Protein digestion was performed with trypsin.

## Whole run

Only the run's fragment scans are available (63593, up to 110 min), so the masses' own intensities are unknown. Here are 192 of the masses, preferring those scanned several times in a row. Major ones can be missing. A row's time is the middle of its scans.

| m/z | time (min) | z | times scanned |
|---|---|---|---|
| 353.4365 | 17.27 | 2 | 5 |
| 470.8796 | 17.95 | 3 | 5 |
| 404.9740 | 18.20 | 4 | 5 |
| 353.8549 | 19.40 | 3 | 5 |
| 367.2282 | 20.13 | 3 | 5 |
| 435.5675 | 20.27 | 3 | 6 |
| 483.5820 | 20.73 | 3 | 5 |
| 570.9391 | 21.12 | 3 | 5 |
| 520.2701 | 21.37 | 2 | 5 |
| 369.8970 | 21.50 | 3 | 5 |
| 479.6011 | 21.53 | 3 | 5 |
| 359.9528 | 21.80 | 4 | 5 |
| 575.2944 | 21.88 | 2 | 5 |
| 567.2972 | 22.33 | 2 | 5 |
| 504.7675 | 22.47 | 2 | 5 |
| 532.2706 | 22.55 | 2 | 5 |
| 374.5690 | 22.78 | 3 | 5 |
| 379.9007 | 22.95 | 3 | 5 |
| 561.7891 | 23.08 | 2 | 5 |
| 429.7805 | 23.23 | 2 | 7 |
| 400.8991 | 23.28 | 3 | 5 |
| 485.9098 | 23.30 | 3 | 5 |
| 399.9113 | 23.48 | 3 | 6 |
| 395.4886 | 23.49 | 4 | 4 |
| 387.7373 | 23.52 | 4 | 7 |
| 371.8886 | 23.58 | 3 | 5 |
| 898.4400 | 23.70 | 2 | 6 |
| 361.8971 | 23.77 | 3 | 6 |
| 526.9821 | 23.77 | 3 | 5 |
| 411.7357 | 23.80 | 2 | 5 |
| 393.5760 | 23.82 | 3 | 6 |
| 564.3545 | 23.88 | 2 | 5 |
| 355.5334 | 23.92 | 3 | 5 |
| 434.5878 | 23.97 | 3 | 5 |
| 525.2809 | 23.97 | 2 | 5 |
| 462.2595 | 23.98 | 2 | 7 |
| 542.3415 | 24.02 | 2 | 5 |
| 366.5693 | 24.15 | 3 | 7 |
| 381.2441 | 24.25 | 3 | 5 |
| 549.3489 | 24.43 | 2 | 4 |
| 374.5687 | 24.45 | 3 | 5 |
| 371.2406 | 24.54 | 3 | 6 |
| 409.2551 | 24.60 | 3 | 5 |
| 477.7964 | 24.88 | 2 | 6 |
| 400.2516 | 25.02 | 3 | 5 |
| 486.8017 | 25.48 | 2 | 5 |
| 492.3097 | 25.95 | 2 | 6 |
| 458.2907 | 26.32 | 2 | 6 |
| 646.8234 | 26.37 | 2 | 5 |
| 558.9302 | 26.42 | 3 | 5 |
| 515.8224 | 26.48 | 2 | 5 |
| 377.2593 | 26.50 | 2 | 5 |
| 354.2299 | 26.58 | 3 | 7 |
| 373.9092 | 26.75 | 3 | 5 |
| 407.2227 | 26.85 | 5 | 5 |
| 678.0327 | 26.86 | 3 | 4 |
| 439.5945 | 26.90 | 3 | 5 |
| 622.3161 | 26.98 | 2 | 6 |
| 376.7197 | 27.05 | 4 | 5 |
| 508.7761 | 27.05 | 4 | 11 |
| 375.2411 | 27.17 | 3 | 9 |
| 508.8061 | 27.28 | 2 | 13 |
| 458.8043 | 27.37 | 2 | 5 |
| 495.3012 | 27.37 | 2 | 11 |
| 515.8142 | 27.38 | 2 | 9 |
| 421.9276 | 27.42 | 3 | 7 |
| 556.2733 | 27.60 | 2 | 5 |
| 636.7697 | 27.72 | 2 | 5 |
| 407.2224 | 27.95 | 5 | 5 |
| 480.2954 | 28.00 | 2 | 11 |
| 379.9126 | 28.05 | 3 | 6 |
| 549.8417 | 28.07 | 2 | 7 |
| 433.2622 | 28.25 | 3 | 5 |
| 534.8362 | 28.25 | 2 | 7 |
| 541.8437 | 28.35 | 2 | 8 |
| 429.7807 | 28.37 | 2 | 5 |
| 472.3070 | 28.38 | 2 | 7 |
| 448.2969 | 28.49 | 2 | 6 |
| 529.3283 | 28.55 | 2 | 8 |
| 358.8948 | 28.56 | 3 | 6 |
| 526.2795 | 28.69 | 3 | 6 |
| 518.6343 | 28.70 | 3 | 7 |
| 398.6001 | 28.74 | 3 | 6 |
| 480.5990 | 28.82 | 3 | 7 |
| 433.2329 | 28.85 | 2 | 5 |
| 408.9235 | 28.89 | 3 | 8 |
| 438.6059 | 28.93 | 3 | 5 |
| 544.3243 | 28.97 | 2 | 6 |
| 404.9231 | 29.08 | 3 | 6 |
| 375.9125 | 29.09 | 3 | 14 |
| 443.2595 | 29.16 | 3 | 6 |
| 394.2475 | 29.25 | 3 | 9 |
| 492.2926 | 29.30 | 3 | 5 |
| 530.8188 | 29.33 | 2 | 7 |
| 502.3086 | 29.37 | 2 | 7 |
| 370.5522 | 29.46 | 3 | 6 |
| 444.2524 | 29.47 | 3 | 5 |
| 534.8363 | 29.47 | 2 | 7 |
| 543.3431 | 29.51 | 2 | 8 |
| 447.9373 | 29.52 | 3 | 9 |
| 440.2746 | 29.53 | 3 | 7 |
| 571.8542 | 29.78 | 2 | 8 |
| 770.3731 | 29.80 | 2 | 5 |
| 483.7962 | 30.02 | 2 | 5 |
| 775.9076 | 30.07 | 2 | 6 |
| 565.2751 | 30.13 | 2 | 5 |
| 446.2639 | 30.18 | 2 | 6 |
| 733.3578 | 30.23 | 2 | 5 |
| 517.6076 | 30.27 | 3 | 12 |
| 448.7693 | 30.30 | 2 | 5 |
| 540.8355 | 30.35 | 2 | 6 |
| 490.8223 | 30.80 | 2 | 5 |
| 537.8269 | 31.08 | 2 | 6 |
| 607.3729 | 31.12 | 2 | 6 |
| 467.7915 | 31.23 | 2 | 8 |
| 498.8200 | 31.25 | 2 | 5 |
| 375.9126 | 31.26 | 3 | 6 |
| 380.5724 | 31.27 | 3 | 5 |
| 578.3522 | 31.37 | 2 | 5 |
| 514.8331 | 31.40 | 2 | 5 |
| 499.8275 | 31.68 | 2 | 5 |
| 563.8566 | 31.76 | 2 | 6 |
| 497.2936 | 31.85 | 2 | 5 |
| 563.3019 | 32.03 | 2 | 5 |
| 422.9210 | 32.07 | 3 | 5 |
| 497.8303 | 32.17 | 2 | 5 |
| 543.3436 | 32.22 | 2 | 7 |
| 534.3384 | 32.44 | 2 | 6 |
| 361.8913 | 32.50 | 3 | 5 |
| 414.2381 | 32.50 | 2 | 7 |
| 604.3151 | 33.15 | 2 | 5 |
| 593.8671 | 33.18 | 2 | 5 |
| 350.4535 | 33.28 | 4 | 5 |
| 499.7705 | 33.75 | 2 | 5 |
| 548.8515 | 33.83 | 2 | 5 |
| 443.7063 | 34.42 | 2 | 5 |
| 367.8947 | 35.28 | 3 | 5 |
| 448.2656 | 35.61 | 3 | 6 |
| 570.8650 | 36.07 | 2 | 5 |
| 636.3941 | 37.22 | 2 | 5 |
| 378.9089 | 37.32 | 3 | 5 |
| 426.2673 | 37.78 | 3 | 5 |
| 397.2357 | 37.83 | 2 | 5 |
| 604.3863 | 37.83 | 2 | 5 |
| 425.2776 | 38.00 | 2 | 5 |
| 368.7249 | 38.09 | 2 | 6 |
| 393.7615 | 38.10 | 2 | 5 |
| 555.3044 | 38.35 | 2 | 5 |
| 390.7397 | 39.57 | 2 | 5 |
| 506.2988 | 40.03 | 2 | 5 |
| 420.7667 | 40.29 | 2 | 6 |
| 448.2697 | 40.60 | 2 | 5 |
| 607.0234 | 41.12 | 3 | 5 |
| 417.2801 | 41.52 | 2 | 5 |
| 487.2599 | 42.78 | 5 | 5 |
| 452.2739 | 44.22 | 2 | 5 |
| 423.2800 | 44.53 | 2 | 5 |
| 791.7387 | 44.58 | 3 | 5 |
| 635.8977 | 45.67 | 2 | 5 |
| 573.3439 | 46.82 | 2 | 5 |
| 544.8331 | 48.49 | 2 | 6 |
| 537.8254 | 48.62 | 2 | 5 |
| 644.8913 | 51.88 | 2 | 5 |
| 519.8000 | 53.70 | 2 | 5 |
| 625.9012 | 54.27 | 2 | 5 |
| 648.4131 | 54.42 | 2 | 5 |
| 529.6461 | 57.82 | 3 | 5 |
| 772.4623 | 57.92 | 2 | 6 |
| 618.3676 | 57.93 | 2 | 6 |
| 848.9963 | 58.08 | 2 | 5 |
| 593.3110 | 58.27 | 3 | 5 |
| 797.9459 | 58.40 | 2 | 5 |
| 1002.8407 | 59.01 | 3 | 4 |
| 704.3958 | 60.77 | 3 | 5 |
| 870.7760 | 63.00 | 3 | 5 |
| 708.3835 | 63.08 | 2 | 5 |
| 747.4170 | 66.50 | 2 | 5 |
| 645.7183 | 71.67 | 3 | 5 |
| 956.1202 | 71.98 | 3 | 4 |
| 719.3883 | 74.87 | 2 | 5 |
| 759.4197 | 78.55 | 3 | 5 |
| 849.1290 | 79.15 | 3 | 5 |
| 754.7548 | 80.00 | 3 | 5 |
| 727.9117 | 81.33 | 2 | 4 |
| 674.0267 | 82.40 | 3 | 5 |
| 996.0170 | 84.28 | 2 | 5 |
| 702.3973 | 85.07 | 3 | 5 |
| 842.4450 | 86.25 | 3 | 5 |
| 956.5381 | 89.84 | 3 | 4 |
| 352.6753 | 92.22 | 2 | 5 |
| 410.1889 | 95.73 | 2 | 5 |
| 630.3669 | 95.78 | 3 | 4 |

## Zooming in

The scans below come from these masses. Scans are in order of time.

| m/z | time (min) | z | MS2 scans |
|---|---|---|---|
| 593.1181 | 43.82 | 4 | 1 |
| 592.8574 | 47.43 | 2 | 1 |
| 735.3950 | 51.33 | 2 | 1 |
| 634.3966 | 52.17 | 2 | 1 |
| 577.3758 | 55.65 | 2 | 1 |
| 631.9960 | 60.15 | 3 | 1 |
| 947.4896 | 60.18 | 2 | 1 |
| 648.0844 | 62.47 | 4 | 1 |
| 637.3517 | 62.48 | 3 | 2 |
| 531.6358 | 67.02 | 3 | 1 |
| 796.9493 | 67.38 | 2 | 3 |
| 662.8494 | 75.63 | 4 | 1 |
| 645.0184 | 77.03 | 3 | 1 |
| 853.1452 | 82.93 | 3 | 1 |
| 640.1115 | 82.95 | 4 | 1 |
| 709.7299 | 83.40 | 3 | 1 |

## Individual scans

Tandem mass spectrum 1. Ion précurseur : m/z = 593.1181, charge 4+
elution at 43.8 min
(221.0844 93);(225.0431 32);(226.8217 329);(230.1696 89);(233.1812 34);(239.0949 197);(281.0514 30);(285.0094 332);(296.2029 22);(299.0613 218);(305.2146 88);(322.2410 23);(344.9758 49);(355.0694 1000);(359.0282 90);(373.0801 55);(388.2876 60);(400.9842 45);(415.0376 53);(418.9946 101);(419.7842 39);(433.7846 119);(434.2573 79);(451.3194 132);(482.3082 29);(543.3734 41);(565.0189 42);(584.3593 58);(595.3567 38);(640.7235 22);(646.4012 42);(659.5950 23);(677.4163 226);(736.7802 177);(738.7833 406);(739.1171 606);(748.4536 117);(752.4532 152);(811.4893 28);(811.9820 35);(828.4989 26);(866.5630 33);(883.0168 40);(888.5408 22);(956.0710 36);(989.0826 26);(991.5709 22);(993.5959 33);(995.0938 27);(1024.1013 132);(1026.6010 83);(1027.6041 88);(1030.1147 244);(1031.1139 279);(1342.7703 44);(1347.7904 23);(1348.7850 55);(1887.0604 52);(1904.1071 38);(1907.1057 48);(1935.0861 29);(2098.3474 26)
Candidate sequences: {"[TMTpro]-EK[TMTpro]PPEK[TMTpro]APEK[TMTpro]": "90%"}
Annotation: 451.32 (y1+), 677.42 (y3+), 748.45 (y4+), 752.45 (y8++), 434.26 (b1+), 866.56 (b2+), 433.78 (b2++), 482.31 (b3++), 595.36 (b5++), 565.02 (b7+++), 646.40 (y6-H2O++), 305.21 (intact tag)

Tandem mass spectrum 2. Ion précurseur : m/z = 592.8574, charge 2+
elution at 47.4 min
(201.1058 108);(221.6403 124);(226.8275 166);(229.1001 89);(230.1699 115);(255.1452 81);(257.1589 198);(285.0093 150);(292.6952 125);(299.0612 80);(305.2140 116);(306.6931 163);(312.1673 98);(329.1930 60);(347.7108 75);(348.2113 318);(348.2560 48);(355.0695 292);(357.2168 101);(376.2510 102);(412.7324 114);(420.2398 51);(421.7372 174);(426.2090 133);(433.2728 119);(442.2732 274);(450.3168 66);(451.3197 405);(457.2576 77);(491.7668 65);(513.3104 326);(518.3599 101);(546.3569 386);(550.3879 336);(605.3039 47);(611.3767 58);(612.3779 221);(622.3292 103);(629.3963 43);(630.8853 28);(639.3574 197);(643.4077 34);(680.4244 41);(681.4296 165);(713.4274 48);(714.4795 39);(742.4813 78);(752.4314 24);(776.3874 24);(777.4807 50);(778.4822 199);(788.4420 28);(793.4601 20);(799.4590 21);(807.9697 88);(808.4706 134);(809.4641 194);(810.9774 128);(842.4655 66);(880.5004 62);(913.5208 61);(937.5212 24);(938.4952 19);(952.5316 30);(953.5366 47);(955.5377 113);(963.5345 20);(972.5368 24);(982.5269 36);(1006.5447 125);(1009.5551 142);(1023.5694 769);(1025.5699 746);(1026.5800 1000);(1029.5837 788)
Candidate sequences: {"[TMTpro]-AGLPVNGPR": "99%"}
Annotation: 329.19 (y3+), 639.36 (y6+), 809.46 (y8+), 376.25 (b1+), 433.27 (b2+), 546.36 (b3+), 643.41 (b4+), 742.48 (b5+), 255.15 (y2-NH3+), 312.17 (y3-NH3+), 426.21 (y4-NH3+), 622.33 (y6-NH3+), 348.26 (a1+), 518.36 (a3+), 714.48 (a5+), 305.21 (intact tag)
Probable co-eluting peptide: [TMTpro]-HAVTEASPMVK[TMTpro] (3+, m/z 593.34): 451.32 (y1+), 513.31 (b2+), 550.39 (y2+), 612.38 (b3+), 681.43 (y3+), 713.43 (b4+), 778.48 (y4+), 842.47 (b5+)

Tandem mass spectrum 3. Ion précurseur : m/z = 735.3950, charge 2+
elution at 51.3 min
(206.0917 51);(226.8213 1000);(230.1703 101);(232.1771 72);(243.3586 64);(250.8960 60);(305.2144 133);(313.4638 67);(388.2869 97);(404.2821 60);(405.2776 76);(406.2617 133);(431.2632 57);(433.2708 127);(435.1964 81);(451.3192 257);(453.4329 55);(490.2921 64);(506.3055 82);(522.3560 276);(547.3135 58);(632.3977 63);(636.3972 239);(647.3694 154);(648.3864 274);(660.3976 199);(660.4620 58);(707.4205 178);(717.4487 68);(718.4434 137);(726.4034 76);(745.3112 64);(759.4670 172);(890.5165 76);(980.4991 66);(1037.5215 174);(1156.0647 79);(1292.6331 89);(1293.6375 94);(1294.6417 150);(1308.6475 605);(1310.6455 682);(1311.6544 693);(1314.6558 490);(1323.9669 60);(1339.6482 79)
Candidate sequences: {"[TMTpro]-QGGLVMQNYR": "90%"}
Annotation: 980.50 (y8+), 1037.52 (y9+), 433.27 (b1+), 490.29 (b2+), 547.31 (b3+), 660.40 (b4+), 759.47 (b5+), 890.52 (b6+), 435.20 (y3-NH3+), 405.28 (a1+), 305.21 (intact tag)

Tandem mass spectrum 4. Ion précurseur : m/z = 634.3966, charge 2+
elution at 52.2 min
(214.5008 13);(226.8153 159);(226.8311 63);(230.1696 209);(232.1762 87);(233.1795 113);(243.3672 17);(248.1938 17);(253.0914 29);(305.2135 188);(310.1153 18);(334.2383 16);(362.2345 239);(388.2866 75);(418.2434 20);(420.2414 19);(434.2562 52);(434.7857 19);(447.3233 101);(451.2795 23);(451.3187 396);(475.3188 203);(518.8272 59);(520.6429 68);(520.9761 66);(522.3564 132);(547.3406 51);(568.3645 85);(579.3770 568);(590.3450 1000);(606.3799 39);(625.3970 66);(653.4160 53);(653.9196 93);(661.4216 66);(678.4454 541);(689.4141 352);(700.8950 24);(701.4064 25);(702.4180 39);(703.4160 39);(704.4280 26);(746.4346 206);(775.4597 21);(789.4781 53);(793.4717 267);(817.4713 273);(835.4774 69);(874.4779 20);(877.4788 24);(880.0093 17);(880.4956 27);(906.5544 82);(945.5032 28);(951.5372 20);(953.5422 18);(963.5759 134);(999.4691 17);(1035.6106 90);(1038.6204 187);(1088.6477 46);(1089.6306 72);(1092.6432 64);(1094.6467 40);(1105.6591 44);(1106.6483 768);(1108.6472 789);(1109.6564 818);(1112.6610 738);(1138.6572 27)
Candidate sequences: {"[TMTpro]-GIDVGAK[TMTpro]": "99%"}
Annotation: 451.32 (y1+), 522.36 (y2+), 579.38 (y3+), 678.45 (y4+), 793.47 (y5+), 906.55 (y6+), 362.23 (b1+), 475.32 (b2+), 590.35 (b3+), 689.41 (b4+), 746.43 (b5+), 817.47 (b6+), 661.42 (y4-NH3+), 775.46 (y5-H2O+), 334.24 (a1+), 447.32 (a2+), 789.48 (a6+), 305.21 (intact tag)

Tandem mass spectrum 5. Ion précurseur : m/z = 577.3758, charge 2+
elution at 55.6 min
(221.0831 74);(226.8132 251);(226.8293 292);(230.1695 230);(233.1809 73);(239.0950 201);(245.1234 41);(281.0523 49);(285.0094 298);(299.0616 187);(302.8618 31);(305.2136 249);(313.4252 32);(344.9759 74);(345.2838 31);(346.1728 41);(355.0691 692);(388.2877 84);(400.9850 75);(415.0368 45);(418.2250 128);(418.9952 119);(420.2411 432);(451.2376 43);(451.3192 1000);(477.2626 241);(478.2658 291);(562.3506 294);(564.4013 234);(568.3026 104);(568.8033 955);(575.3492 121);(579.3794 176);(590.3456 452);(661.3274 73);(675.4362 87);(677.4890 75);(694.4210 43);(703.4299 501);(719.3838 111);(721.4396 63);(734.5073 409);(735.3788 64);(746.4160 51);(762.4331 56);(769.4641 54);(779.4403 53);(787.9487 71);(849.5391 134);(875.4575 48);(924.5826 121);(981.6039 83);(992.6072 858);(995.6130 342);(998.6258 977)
Candidate sequences: unknown

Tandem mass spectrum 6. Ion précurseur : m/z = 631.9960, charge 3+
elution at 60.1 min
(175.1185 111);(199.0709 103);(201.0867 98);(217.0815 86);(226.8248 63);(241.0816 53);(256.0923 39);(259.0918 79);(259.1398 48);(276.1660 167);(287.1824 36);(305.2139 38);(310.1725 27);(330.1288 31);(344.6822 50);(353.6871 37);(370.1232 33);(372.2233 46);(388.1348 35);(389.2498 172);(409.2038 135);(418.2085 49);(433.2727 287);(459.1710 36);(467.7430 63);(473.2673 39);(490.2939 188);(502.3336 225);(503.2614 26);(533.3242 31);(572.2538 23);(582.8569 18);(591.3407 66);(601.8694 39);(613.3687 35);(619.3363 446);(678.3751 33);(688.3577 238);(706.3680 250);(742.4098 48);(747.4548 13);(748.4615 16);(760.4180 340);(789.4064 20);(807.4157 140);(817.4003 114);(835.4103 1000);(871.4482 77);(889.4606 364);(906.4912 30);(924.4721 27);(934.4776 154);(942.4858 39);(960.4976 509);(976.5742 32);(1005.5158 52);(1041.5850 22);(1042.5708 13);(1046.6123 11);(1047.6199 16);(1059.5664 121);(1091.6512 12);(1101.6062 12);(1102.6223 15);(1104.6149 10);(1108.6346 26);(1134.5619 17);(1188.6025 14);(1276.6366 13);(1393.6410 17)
Candidate sequences: {"[TMTpro]-QGESEVAEEELLTR": "99%"}
Annotation: 175.12 (y1+), 276.17 (y2+), 389.25 (y3+), 502.33 (y4+), 760.42 (y6+), 889.46 (y7+), 960.50 (y8+), 1059.57 (y9+), 1188.60 (y10+), 433.27 (b1+), 490.29 (b2+), 619.34 (b3+), 706.37 (b4+), 835.41 (b5+), 934.48 (b6+), 1005.52 (b7+), 1134.56 (b8+), 259.14 (y2-NH3+), 372.22 (y3-NH3+), 613.37 (y5-H2O+), 742.41 (y6-H2O+), 871.45 (y7-H2O+), 942.49 (y8-H2O+), 473.27 (b2-NH3+), 688.36 (b4-H2O+), 817.40 (b5-H2O+), 591.34 (a3+), 678.38 (a4+), 807.42 (a5+), 199.07 (internal-ES-H2O), 201.09 (internal-AE), 217.08 (internal-ES), 241.08 (internal-EE-H2O), 259.09 (internal-EE), 330.13 (internal-AEE), 370.12 (internal-EEE-H2O), 388.13 (internal-EEE), 459.17 (internal-AEEE), 305.21 (intact tag)

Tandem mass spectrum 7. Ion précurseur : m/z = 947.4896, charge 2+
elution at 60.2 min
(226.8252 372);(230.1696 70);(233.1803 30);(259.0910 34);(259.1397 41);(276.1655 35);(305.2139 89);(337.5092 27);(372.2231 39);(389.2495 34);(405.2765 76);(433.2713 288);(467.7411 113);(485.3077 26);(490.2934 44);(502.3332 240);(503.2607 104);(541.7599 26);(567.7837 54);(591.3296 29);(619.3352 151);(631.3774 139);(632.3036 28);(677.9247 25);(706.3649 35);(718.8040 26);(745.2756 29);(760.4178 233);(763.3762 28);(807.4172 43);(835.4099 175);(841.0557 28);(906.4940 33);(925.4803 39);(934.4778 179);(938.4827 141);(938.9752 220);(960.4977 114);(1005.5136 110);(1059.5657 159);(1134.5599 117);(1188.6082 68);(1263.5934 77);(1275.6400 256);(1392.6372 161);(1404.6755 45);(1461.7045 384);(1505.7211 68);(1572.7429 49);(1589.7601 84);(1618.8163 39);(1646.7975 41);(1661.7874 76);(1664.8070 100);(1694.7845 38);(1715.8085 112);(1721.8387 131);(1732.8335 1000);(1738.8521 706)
The same neutral mass as scan 6, in a different charge state and at about the same time. Recurring here: scan 6's b8+, y2+, y3+, y4+, y6+, y8+, y9+ and y10+.
Candidate sequences: {"[TMTpro]-QGESEVAEEELLTR": "99%"}
Annotation: 276.17 (y2+), 389.25 (y3+), 502.33 (y4+), 631.38 (y5+), 760.42 (y6+), 960.50 (y8+), 1059.57 (y9+), 1188.61 (y10+), 1275.64 (y11+), 1404.68 (y12+), 1461.70 (y13+), 433.27 (b1+), 490.29 (b2+), 619.34 (b3+), 706.36 (b4+), 835.41 (b5+), 934.48 (b6+), 1005.51 (b7+), 1134.56 (b8+), 1263.59 (b9+), 1392.64 (b10+), 1505.72 (b11+), 1618.82 (b12+), 259.14 (y2-NH3+), 372.22 (y3-NH3+), 485.31 (y4-NH3+), 405.28 (a1+), 807.42 (a5+), 938.48 (parent-H2O++), 938.98 (parent-NH3++), 259.09 (internal-EE), 305.21 (intact tag)

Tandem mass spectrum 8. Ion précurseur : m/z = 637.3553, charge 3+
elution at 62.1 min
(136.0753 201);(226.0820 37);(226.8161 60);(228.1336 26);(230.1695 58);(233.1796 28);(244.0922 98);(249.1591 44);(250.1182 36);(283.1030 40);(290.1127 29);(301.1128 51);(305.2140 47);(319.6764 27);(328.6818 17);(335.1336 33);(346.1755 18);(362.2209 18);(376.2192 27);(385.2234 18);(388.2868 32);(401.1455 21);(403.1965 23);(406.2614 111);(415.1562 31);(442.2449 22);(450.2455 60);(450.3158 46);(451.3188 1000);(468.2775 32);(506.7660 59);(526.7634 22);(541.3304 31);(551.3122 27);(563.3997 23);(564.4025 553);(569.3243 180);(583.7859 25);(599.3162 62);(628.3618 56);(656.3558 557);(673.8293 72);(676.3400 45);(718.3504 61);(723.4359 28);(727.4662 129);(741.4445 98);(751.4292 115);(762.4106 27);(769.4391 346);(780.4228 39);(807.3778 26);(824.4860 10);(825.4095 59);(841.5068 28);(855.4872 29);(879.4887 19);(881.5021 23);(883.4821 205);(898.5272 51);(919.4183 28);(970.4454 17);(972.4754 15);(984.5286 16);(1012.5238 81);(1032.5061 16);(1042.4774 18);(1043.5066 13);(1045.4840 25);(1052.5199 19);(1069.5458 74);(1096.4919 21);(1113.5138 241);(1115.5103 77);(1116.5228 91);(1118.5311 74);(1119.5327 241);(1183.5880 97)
Candidate sequences: {"[TMTpro]-TYSINEGNYIK[TMTpro]": "99%"}
Annotation: 451.32 (y1+), 564.40 (y2+), 727.47 (y3+), 841.51 (y4+), 898.53 (y5+), 406.26 (b1+), 569.32 (b2+), 656.36 (b3+), 769.44 (b4+), 883.48 (b5+), 1012.52 (b6+), 1069.55 (b7+), 1183.59 (b8+), 824.49 (y4-NH3+), 881.50 (y5-NH3+), 551.31 (b2-H2O+), 751.43 (b4-H2O+), 1052.52 (b7-NH3+), 541.33 (a2+), 628.36 (a3+), 741.44 (a4+), 855.49 (a5+), 984.53 (a6+), 226.08 (internal-NE-H2O), 228.13 (internal-IN), 244.09 (internal-NE), 283.10 (internal-NEG-H2O), 301.11 (internal-NEG), 335.13 (internal-GNY), 415.16 (internal-NEGN), 136.08 (Y immonium), 305.21 (intact tag)
Probable co-eluting peptide: [TMTpro]-YMPEFAGR (2+, m/z 637.83): 450.25 (y4+), 599.32 (b2+), 676.34 (y6+), 807.38 (y7+), 825.41 (b4+), 972.48 (b5+)

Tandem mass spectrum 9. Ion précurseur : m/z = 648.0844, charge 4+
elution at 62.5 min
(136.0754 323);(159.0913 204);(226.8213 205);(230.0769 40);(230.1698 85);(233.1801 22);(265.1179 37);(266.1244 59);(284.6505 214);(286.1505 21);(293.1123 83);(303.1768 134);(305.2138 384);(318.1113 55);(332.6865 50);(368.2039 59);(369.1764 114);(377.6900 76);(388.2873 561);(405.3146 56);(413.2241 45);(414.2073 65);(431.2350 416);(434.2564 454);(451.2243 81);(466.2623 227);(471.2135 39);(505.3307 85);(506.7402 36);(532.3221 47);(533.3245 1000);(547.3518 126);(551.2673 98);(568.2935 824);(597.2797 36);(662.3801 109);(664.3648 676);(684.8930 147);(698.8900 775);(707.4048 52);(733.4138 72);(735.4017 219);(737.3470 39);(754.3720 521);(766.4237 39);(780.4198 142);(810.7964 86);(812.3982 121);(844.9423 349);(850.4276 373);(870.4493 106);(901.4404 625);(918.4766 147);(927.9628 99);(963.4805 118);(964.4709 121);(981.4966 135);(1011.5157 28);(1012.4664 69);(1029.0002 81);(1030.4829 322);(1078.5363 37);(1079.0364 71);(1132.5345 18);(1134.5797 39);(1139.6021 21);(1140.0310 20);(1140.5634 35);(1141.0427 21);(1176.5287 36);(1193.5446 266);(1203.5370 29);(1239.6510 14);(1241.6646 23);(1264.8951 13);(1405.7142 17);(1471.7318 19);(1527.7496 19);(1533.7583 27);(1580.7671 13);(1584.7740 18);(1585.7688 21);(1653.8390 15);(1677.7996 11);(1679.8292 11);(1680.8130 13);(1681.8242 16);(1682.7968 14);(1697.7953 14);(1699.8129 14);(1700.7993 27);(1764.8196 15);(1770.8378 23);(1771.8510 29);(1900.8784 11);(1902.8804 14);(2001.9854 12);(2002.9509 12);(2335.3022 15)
Candidate sequences: {"[TMTpro]-EVMADNK[TMTpro]YEFWHQQR": "99%"}
Annotation: 303.18 (y2+), 431.24 (y3+), 568.29 (y4+), 284.65 (y4++), 754.37 (y5+), 377.69 (y5++), 901.44 (y6+), 451.22 (y6++), 1030.48 (y7+), 1193.54 (y8+), 597.28 (y8++), 870.45 (y10++), 927.96 (y11++), 963.48 (y12++), 1029.00 (y13++), 1078.54 (y14++), 434.26 (b1+), 533.32 (b2+), 664.36 (b3+), 735.40 (b4+), 850.43 (b5+), 964.47 (b6+), 698.89 (b7++), 780.42 (b8++), 844.94 (b9++), 918.48 (b10++), 1011.52 (b11++), 286.15 (y2-NH3+), 413.22 (y3-H2O+), 414.21 (y3-NH3+), 551.27 (y4-NH3+), 737.35 (y5-NH3+), 369.18 (y5-NH3++), 1012.47 (y7-H2O+), 506.74 (y7-H2O++), 1176.53 (y8-NH3+), 505.33 (a2+), 707.40 (a4+), 230.08 (internal-DN), 265.12 (internal-YE-CO), 266.12 (internal-HQ), 293.11 (internal-YE), 318.11 (internal-MAD), 471.21 (internal-FWH), 547.35 (internal-NK[TMTpro]), 662.38 (internal-DNK[TMTpro]), 733.41 (internal-ADNK[TMTpro]), 136.08 (Y immonium), 159.09 (W immonium), 305.21 (intact tag), 1079.04 (y14++ 13C)

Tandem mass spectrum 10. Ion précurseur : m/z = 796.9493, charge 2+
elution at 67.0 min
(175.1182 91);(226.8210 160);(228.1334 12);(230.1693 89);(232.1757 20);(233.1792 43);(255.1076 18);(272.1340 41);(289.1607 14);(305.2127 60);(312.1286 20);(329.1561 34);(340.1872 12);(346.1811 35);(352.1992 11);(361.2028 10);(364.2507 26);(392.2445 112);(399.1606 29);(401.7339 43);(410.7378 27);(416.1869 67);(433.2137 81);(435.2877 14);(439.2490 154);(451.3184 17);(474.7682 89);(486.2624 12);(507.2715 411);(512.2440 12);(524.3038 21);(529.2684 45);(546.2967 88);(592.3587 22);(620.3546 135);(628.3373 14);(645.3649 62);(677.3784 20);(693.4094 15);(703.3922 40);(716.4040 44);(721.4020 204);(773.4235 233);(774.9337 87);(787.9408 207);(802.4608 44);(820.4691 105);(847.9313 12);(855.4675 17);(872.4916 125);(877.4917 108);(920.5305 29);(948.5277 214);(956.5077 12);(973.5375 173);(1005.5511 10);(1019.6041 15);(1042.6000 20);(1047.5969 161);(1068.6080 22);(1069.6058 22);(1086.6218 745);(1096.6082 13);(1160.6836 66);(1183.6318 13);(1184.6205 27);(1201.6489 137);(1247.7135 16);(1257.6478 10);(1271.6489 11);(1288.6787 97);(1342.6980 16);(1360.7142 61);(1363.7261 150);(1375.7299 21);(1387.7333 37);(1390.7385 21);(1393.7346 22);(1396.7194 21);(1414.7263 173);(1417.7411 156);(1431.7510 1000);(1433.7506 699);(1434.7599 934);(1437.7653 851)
Candidate sequences: {"[TMTpro]-SDLTVGAVLSGNR": "99%"}
Annotation: 175.12 (y1+), 289.16 (y2+), 346.18 (y3+), 433.21 (y4+), 546.30 (y5+), 645.36 (y6+), 716.40 (y7+), 773.42 (y8+), 872.49 (y9+), 973.54 (y10+), 1086.62 (y11+), 1201.65 (y12+), 392.24 (b1+), 507.27 (b2+), 620.35 (b3+), 721.40 (b4+), 820.47 (b5+), 877.49 (b6+), 948.53 (b7+), 1047.60 (b8+), 1160.68 (b9+), 1247.71 (b10+), 272.13 (y2-NH3+), 329.16 (y3-NH3+), 416.19 (y4-NH3+), 529.27 (y5-NH3+), 628.34 (y6-NH3+), 855.47 (y9-NH3+), 956.51 (y10-NH3+), 1068.61 (y11-H2O+), 1183.63 (y12-H2O+), 1184.62 (y12-NH3+), 703.39 (b4-H2O+), 802.46 (b5-H2O+), 364.25 (a1+), 592.36 (a3+), 693.41 (a4+), 920.53 (a7+), 1019.60 (a8+), 787.94 (parent-H2O++), 228.13 (internal-VGA), 305.21 (intact tag), 1069.61 (y11-H2O+ 13C)

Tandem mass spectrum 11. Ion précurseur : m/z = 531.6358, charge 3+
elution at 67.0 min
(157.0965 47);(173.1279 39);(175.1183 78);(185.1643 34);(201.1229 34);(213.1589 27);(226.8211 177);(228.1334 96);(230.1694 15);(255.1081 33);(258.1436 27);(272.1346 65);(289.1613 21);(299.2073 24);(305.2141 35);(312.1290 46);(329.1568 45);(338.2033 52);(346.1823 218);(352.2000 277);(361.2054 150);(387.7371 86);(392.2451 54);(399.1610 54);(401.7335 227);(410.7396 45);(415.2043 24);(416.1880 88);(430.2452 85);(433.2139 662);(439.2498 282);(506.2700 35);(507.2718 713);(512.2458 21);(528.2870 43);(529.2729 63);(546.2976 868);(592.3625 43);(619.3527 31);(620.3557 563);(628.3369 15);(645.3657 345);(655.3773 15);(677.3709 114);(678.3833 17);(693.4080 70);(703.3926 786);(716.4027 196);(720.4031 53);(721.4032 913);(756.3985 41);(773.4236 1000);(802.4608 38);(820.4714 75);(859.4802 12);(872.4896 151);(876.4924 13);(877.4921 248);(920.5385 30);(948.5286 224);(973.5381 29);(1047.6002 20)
The same neutral mass as scan 10, in a different charge state and at about the same time. The peaks in common include scan 10's y3+, y4+, y5+, y6+, y7+, y8+, y9+ and y10+.
Candidate sequences: {"[TMTpro]-SDLTVGAVLSGNR": "99%"}
Annotation: 175.12 (y1+), 289.16 (y2+), 346.18 (y3+), 433.21 (y4+), 546.30 (y5+), 645.37 (y6+), 716.40 (y7+), 773.42 (y8+), 872.49 (y9+), 973.54 (y10+), 392.25 (b1+), 507.27 (b2+), 620.36 (b3+), 721.40 (b4+), 820.47 (b5+), 877.49 (b6+), 948.53 (b7+), 1047.60 (b8+), 272.13 (y2-NH3+), 329.16 (y3-NH3+), 415.20 (y4-H2O+), 416.19 (y4-NH3+), 528.29 (y5-H2O+), 529.27 (y5-NH3+), 628.34 (y6-NH3+), 756.40 (y8-NH3+), 703.39 (b4-H2O+), 802.46 (b5-H2O+), 859.48 (b6-H2O+), 592.36 (a3+), 693.41 (a4+), 920.54 (a7+), 157.10 (internal-VG), 173.13 (internal-TV-CO), 185.16 (internal-VL-CO), 201.12 (internal-TV), 213.16 (internal-VL), 228.13 (internal-VGA), 258.14 (internal-TVG), 305.21 (intact tag)

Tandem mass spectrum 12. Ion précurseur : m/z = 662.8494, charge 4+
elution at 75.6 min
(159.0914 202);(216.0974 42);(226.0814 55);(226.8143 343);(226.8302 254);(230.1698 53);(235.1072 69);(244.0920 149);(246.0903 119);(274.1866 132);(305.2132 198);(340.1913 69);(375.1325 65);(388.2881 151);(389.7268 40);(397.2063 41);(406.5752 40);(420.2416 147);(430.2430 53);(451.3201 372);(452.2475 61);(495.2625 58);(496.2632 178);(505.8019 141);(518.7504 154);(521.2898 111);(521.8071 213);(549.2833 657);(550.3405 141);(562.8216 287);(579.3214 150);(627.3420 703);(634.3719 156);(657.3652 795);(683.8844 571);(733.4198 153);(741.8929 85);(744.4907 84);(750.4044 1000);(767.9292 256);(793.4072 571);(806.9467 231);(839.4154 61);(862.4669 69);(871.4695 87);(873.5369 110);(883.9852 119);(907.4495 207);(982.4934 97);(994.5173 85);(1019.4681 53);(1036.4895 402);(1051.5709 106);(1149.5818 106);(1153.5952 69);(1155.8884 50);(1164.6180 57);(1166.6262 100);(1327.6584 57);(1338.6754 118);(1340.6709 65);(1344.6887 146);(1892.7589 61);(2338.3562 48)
Candidate sequences: {"[TMTpro]-DEIMNEIWGVDK[TMTpro]NPSHR": "99%"}
Annotation: 496.26 (y4+), 521.81 (y6++), 579.32 (y7++), 657.37 (y9++), 750.40 (y10++), 806.95 (y11++), 871.47 (y12++), 420.24 (b1+), 549.28 (b2+), 793.41 (b4+), 907.45 (b5+), 1036.49 (b6+), 1149.58 (b7+), 741.89 (y10-NH3++), 862.47 (y12-H2O++), 1019.47 (b6-NH3+), 521.29 (a2+), 634.37 (a3+), 216.10 (internal-NE-CO), 226.08 (internal-NE-H2O), 244.09 (internal-NE), 246.09 (internal-MN), 375.13 (internal-MNE), 159.09 (W immonium), 305.21 (intact tag)

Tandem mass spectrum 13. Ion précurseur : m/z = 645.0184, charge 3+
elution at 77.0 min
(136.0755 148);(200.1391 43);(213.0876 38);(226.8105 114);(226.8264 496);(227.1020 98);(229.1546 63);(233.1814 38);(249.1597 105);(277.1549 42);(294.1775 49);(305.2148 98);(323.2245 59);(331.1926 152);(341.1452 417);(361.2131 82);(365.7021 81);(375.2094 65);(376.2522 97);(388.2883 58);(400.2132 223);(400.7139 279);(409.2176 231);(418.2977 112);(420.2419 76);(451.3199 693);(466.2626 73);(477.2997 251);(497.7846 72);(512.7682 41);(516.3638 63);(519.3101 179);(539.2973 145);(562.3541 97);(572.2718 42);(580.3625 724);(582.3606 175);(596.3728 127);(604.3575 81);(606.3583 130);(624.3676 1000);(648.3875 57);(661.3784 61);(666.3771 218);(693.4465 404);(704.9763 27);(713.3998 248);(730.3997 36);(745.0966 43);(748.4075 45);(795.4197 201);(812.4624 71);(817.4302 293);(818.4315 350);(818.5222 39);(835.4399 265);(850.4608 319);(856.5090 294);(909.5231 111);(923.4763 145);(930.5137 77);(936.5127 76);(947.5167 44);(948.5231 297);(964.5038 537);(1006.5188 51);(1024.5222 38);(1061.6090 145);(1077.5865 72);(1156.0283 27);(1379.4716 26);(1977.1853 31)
Candidate sequences: {"[TMTpro]-DVFEQTPVMMK[TMTpro]": "99%"}
Annotation: 451.32 (y1+), 582.36 (y2+), 713.40 (y3+), 812.46 (y4+), 909.52 (y5+), 420.24 (b1+), 519.31 (b2+), 666.38 (b3+), 795.42 (b4+), 923.48 (b5+), 1024.52 (b6+), 748.41 (y10-H2O++), 1006.52 (b6-H2O+), 305.21 (intact tag)
Probable co-eluting peptide: [TMTpro]-ATFPENIYIEK[TMTpro] (3+, m/z 645.04): 477.30 (b2+), 580.36 (y2+), 624.37 (b3+), 693.45 (y3+), 850.46 (b5+), 856.51 (y4+), 964.50 (b6+), 1077.59 (b7+)

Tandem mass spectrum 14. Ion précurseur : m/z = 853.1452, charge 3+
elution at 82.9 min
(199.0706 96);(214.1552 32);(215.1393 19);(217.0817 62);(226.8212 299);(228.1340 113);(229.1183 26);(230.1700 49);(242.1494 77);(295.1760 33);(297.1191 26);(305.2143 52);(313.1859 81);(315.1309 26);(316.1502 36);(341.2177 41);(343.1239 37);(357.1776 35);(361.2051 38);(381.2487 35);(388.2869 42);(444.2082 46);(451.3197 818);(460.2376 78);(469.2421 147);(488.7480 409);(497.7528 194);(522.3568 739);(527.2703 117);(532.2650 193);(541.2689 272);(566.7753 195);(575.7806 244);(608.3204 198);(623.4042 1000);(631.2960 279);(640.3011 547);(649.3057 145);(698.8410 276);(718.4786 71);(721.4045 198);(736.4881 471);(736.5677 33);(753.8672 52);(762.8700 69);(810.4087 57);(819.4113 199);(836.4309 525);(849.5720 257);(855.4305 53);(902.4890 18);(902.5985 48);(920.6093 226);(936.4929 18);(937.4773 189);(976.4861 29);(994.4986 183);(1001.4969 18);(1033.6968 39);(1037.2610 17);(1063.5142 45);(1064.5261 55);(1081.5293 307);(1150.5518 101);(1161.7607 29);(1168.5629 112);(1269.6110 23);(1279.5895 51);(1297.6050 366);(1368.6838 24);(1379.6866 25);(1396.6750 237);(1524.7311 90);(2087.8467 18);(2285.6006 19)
Candidate sequences: {"[TMTpro]-TSDLDTGSSEVQIALLTAK[TMTpro]": "99%"}
Annotation: 451.32 (y1+), 522.36 (y2+), 623.40 (y3+), 736.49 (y4+), 849.57 (y5+), 920.61 (y6+), 1033.70 (y7+), 1161.76 (y8+), 608.32 (b3+), 721.40 (b4+), 836.43 (b5+), 937.48 (b6+), 994.50 (b7+), 1081.53 (b8+), 1168.56 (b9+), 1297.61 (b10+), 1396.68 (b11+), 1524.73 (b12+), 718.48 (y4-H2O+), 902.60 (y6-H2O+), 976.49 (b7-H2O+), 1063.51 (b8-H2O+), 1150.55 (b9-H2O+), 1279.59 (b10-H2O+), 1269.61 (a10+), 1368.68 (a11+), 199.07 (internal-DT-H2O), 214.16 (internal-QI-CO), 215.14 (internal-LT), 217.08 (internal-DT), 228.13 (internal-VQ), 229.12 (internal-DL), 242.15 (internal-QI), 313.19 (internal-QIA), 316.15 (internal-SDL), 341.22 (internal-VQI), 357.18 (internal-EVQ), 444.21 (internal-SEVQ), 305.21 (intact tag), 1064.53 (b8-H2O+ 13C)

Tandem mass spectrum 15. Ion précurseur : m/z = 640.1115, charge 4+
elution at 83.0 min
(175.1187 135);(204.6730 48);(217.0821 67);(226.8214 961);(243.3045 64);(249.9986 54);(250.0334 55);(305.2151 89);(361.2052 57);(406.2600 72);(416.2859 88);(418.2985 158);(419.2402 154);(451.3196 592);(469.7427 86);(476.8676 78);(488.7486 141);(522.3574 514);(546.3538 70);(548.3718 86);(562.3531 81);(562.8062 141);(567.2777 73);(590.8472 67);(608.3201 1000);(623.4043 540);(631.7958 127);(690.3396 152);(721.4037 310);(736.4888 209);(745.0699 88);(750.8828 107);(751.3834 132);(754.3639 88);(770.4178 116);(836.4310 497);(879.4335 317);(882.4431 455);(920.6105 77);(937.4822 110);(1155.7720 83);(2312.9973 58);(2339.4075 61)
Same neutral mass as scan 14, in a different charge state and at about the same time. Recurring here: that scan's b4+, b5+, b6+, y1+, y2+, y3+, y4+ and y6+.
Candidate sequences: {"[TMTpro]-TSDLDTGSSEVQIALLTAK[TMTpro]": "99%"}
Annotation: 451.32 (y1+), 522.36 (y2+), 623.40 (y3+), 736.49 (y4+), 920.61 (y6+), 406.26 (b1+), 608.32 (b3+), 721.40 (b4+), 836.43 (b5+), 937.48 (b6+), 416.29 (y5-H2O++), 217.08 (internal-DT), 305.22 (intact tag)

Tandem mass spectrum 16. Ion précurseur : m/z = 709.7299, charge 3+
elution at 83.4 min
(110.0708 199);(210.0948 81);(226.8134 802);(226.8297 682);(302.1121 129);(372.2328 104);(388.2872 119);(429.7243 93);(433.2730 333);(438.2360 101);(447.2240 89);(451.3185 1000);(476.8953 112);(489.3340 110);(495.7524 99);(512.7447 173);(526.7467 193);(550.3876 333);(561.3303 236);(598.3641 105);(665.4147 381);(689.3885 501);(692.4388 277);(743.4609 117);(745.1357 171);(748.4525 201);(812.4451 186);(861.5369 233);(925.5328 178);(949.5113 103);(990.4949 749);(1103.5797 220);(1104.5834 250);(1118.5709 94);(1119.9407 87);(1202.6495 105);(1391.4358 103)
Candidate sequences: {"[TMTpro]-QQQWDLVLM[Oxidation]DVK[TMTpro]": "99%"}
Annotation: 451.32 (y1+), 550.39 (y2+), 665.41 (y3+), 812.45 (y4+), 925.53 (y5+), 433.27 (b1+), 561.33 (b2+), 689.39 (b3+), 990.49 (b5+), 1103.58 (b6+), 1202.65 (b7+), 748.45 (y4-CH4SO+), 861.54 (y5-CH4SO+), 302.11 (internal-WD), 1104.58 (b6+ 13C)

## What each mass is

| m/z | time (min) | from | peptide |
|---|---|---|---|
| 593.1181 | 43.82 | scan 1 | [TMTpro]-EK[TMTpro]PPEK[TMTpro]APEK[TMTpro] |
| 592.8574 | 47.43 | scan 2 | [TMTpro]-AGLPVNGPR |
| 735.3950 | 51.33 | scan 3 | [TMTpro]-QGGLVMQNYR |
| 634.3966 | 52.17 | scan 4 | [TMTpro]-GIDVGAK[TMTpro] |
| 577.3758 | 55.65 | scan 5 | unlabelled |
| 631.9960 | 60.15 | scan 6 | [TMTpro]-QGESEVAEEELLTR |
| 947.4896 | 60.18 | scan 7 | [TMTpro]-QGESEVAEEELLTR |
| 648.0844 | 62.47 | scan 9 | [TMTpro]-EVMADNK[TMTpro]YEFWHQQR |
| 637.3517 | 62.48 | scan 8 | [TMTpro]-TYSINEGNYIK[TMTpro] |
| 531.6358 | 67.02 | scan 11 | [TMTpro]-SDLTVGAVLSGNR |
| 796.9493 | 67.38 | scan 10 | [TMTpro]-SDLTVGAVLSGNR |
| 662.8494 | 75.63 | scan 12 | [TMTpro]-DEIMNEIWGVDK[TMTpro]NPSHR |
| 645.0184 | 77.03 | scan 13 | [TMTpro]-DVFEQTPVMMK[TMTpro] |
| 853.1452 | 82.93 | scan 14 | [TMTpro]-TSDLDTGSSEVQIALLTAK[TMTpro] |
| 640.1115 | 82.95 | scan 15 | [TMTpro]-TSDLDTGSSEVQIALLTAK[TMTpro] |
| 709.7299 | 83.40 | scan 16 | [TMTpro]-QQQWDLVLM[Oxidation]DVK[TMTpro] |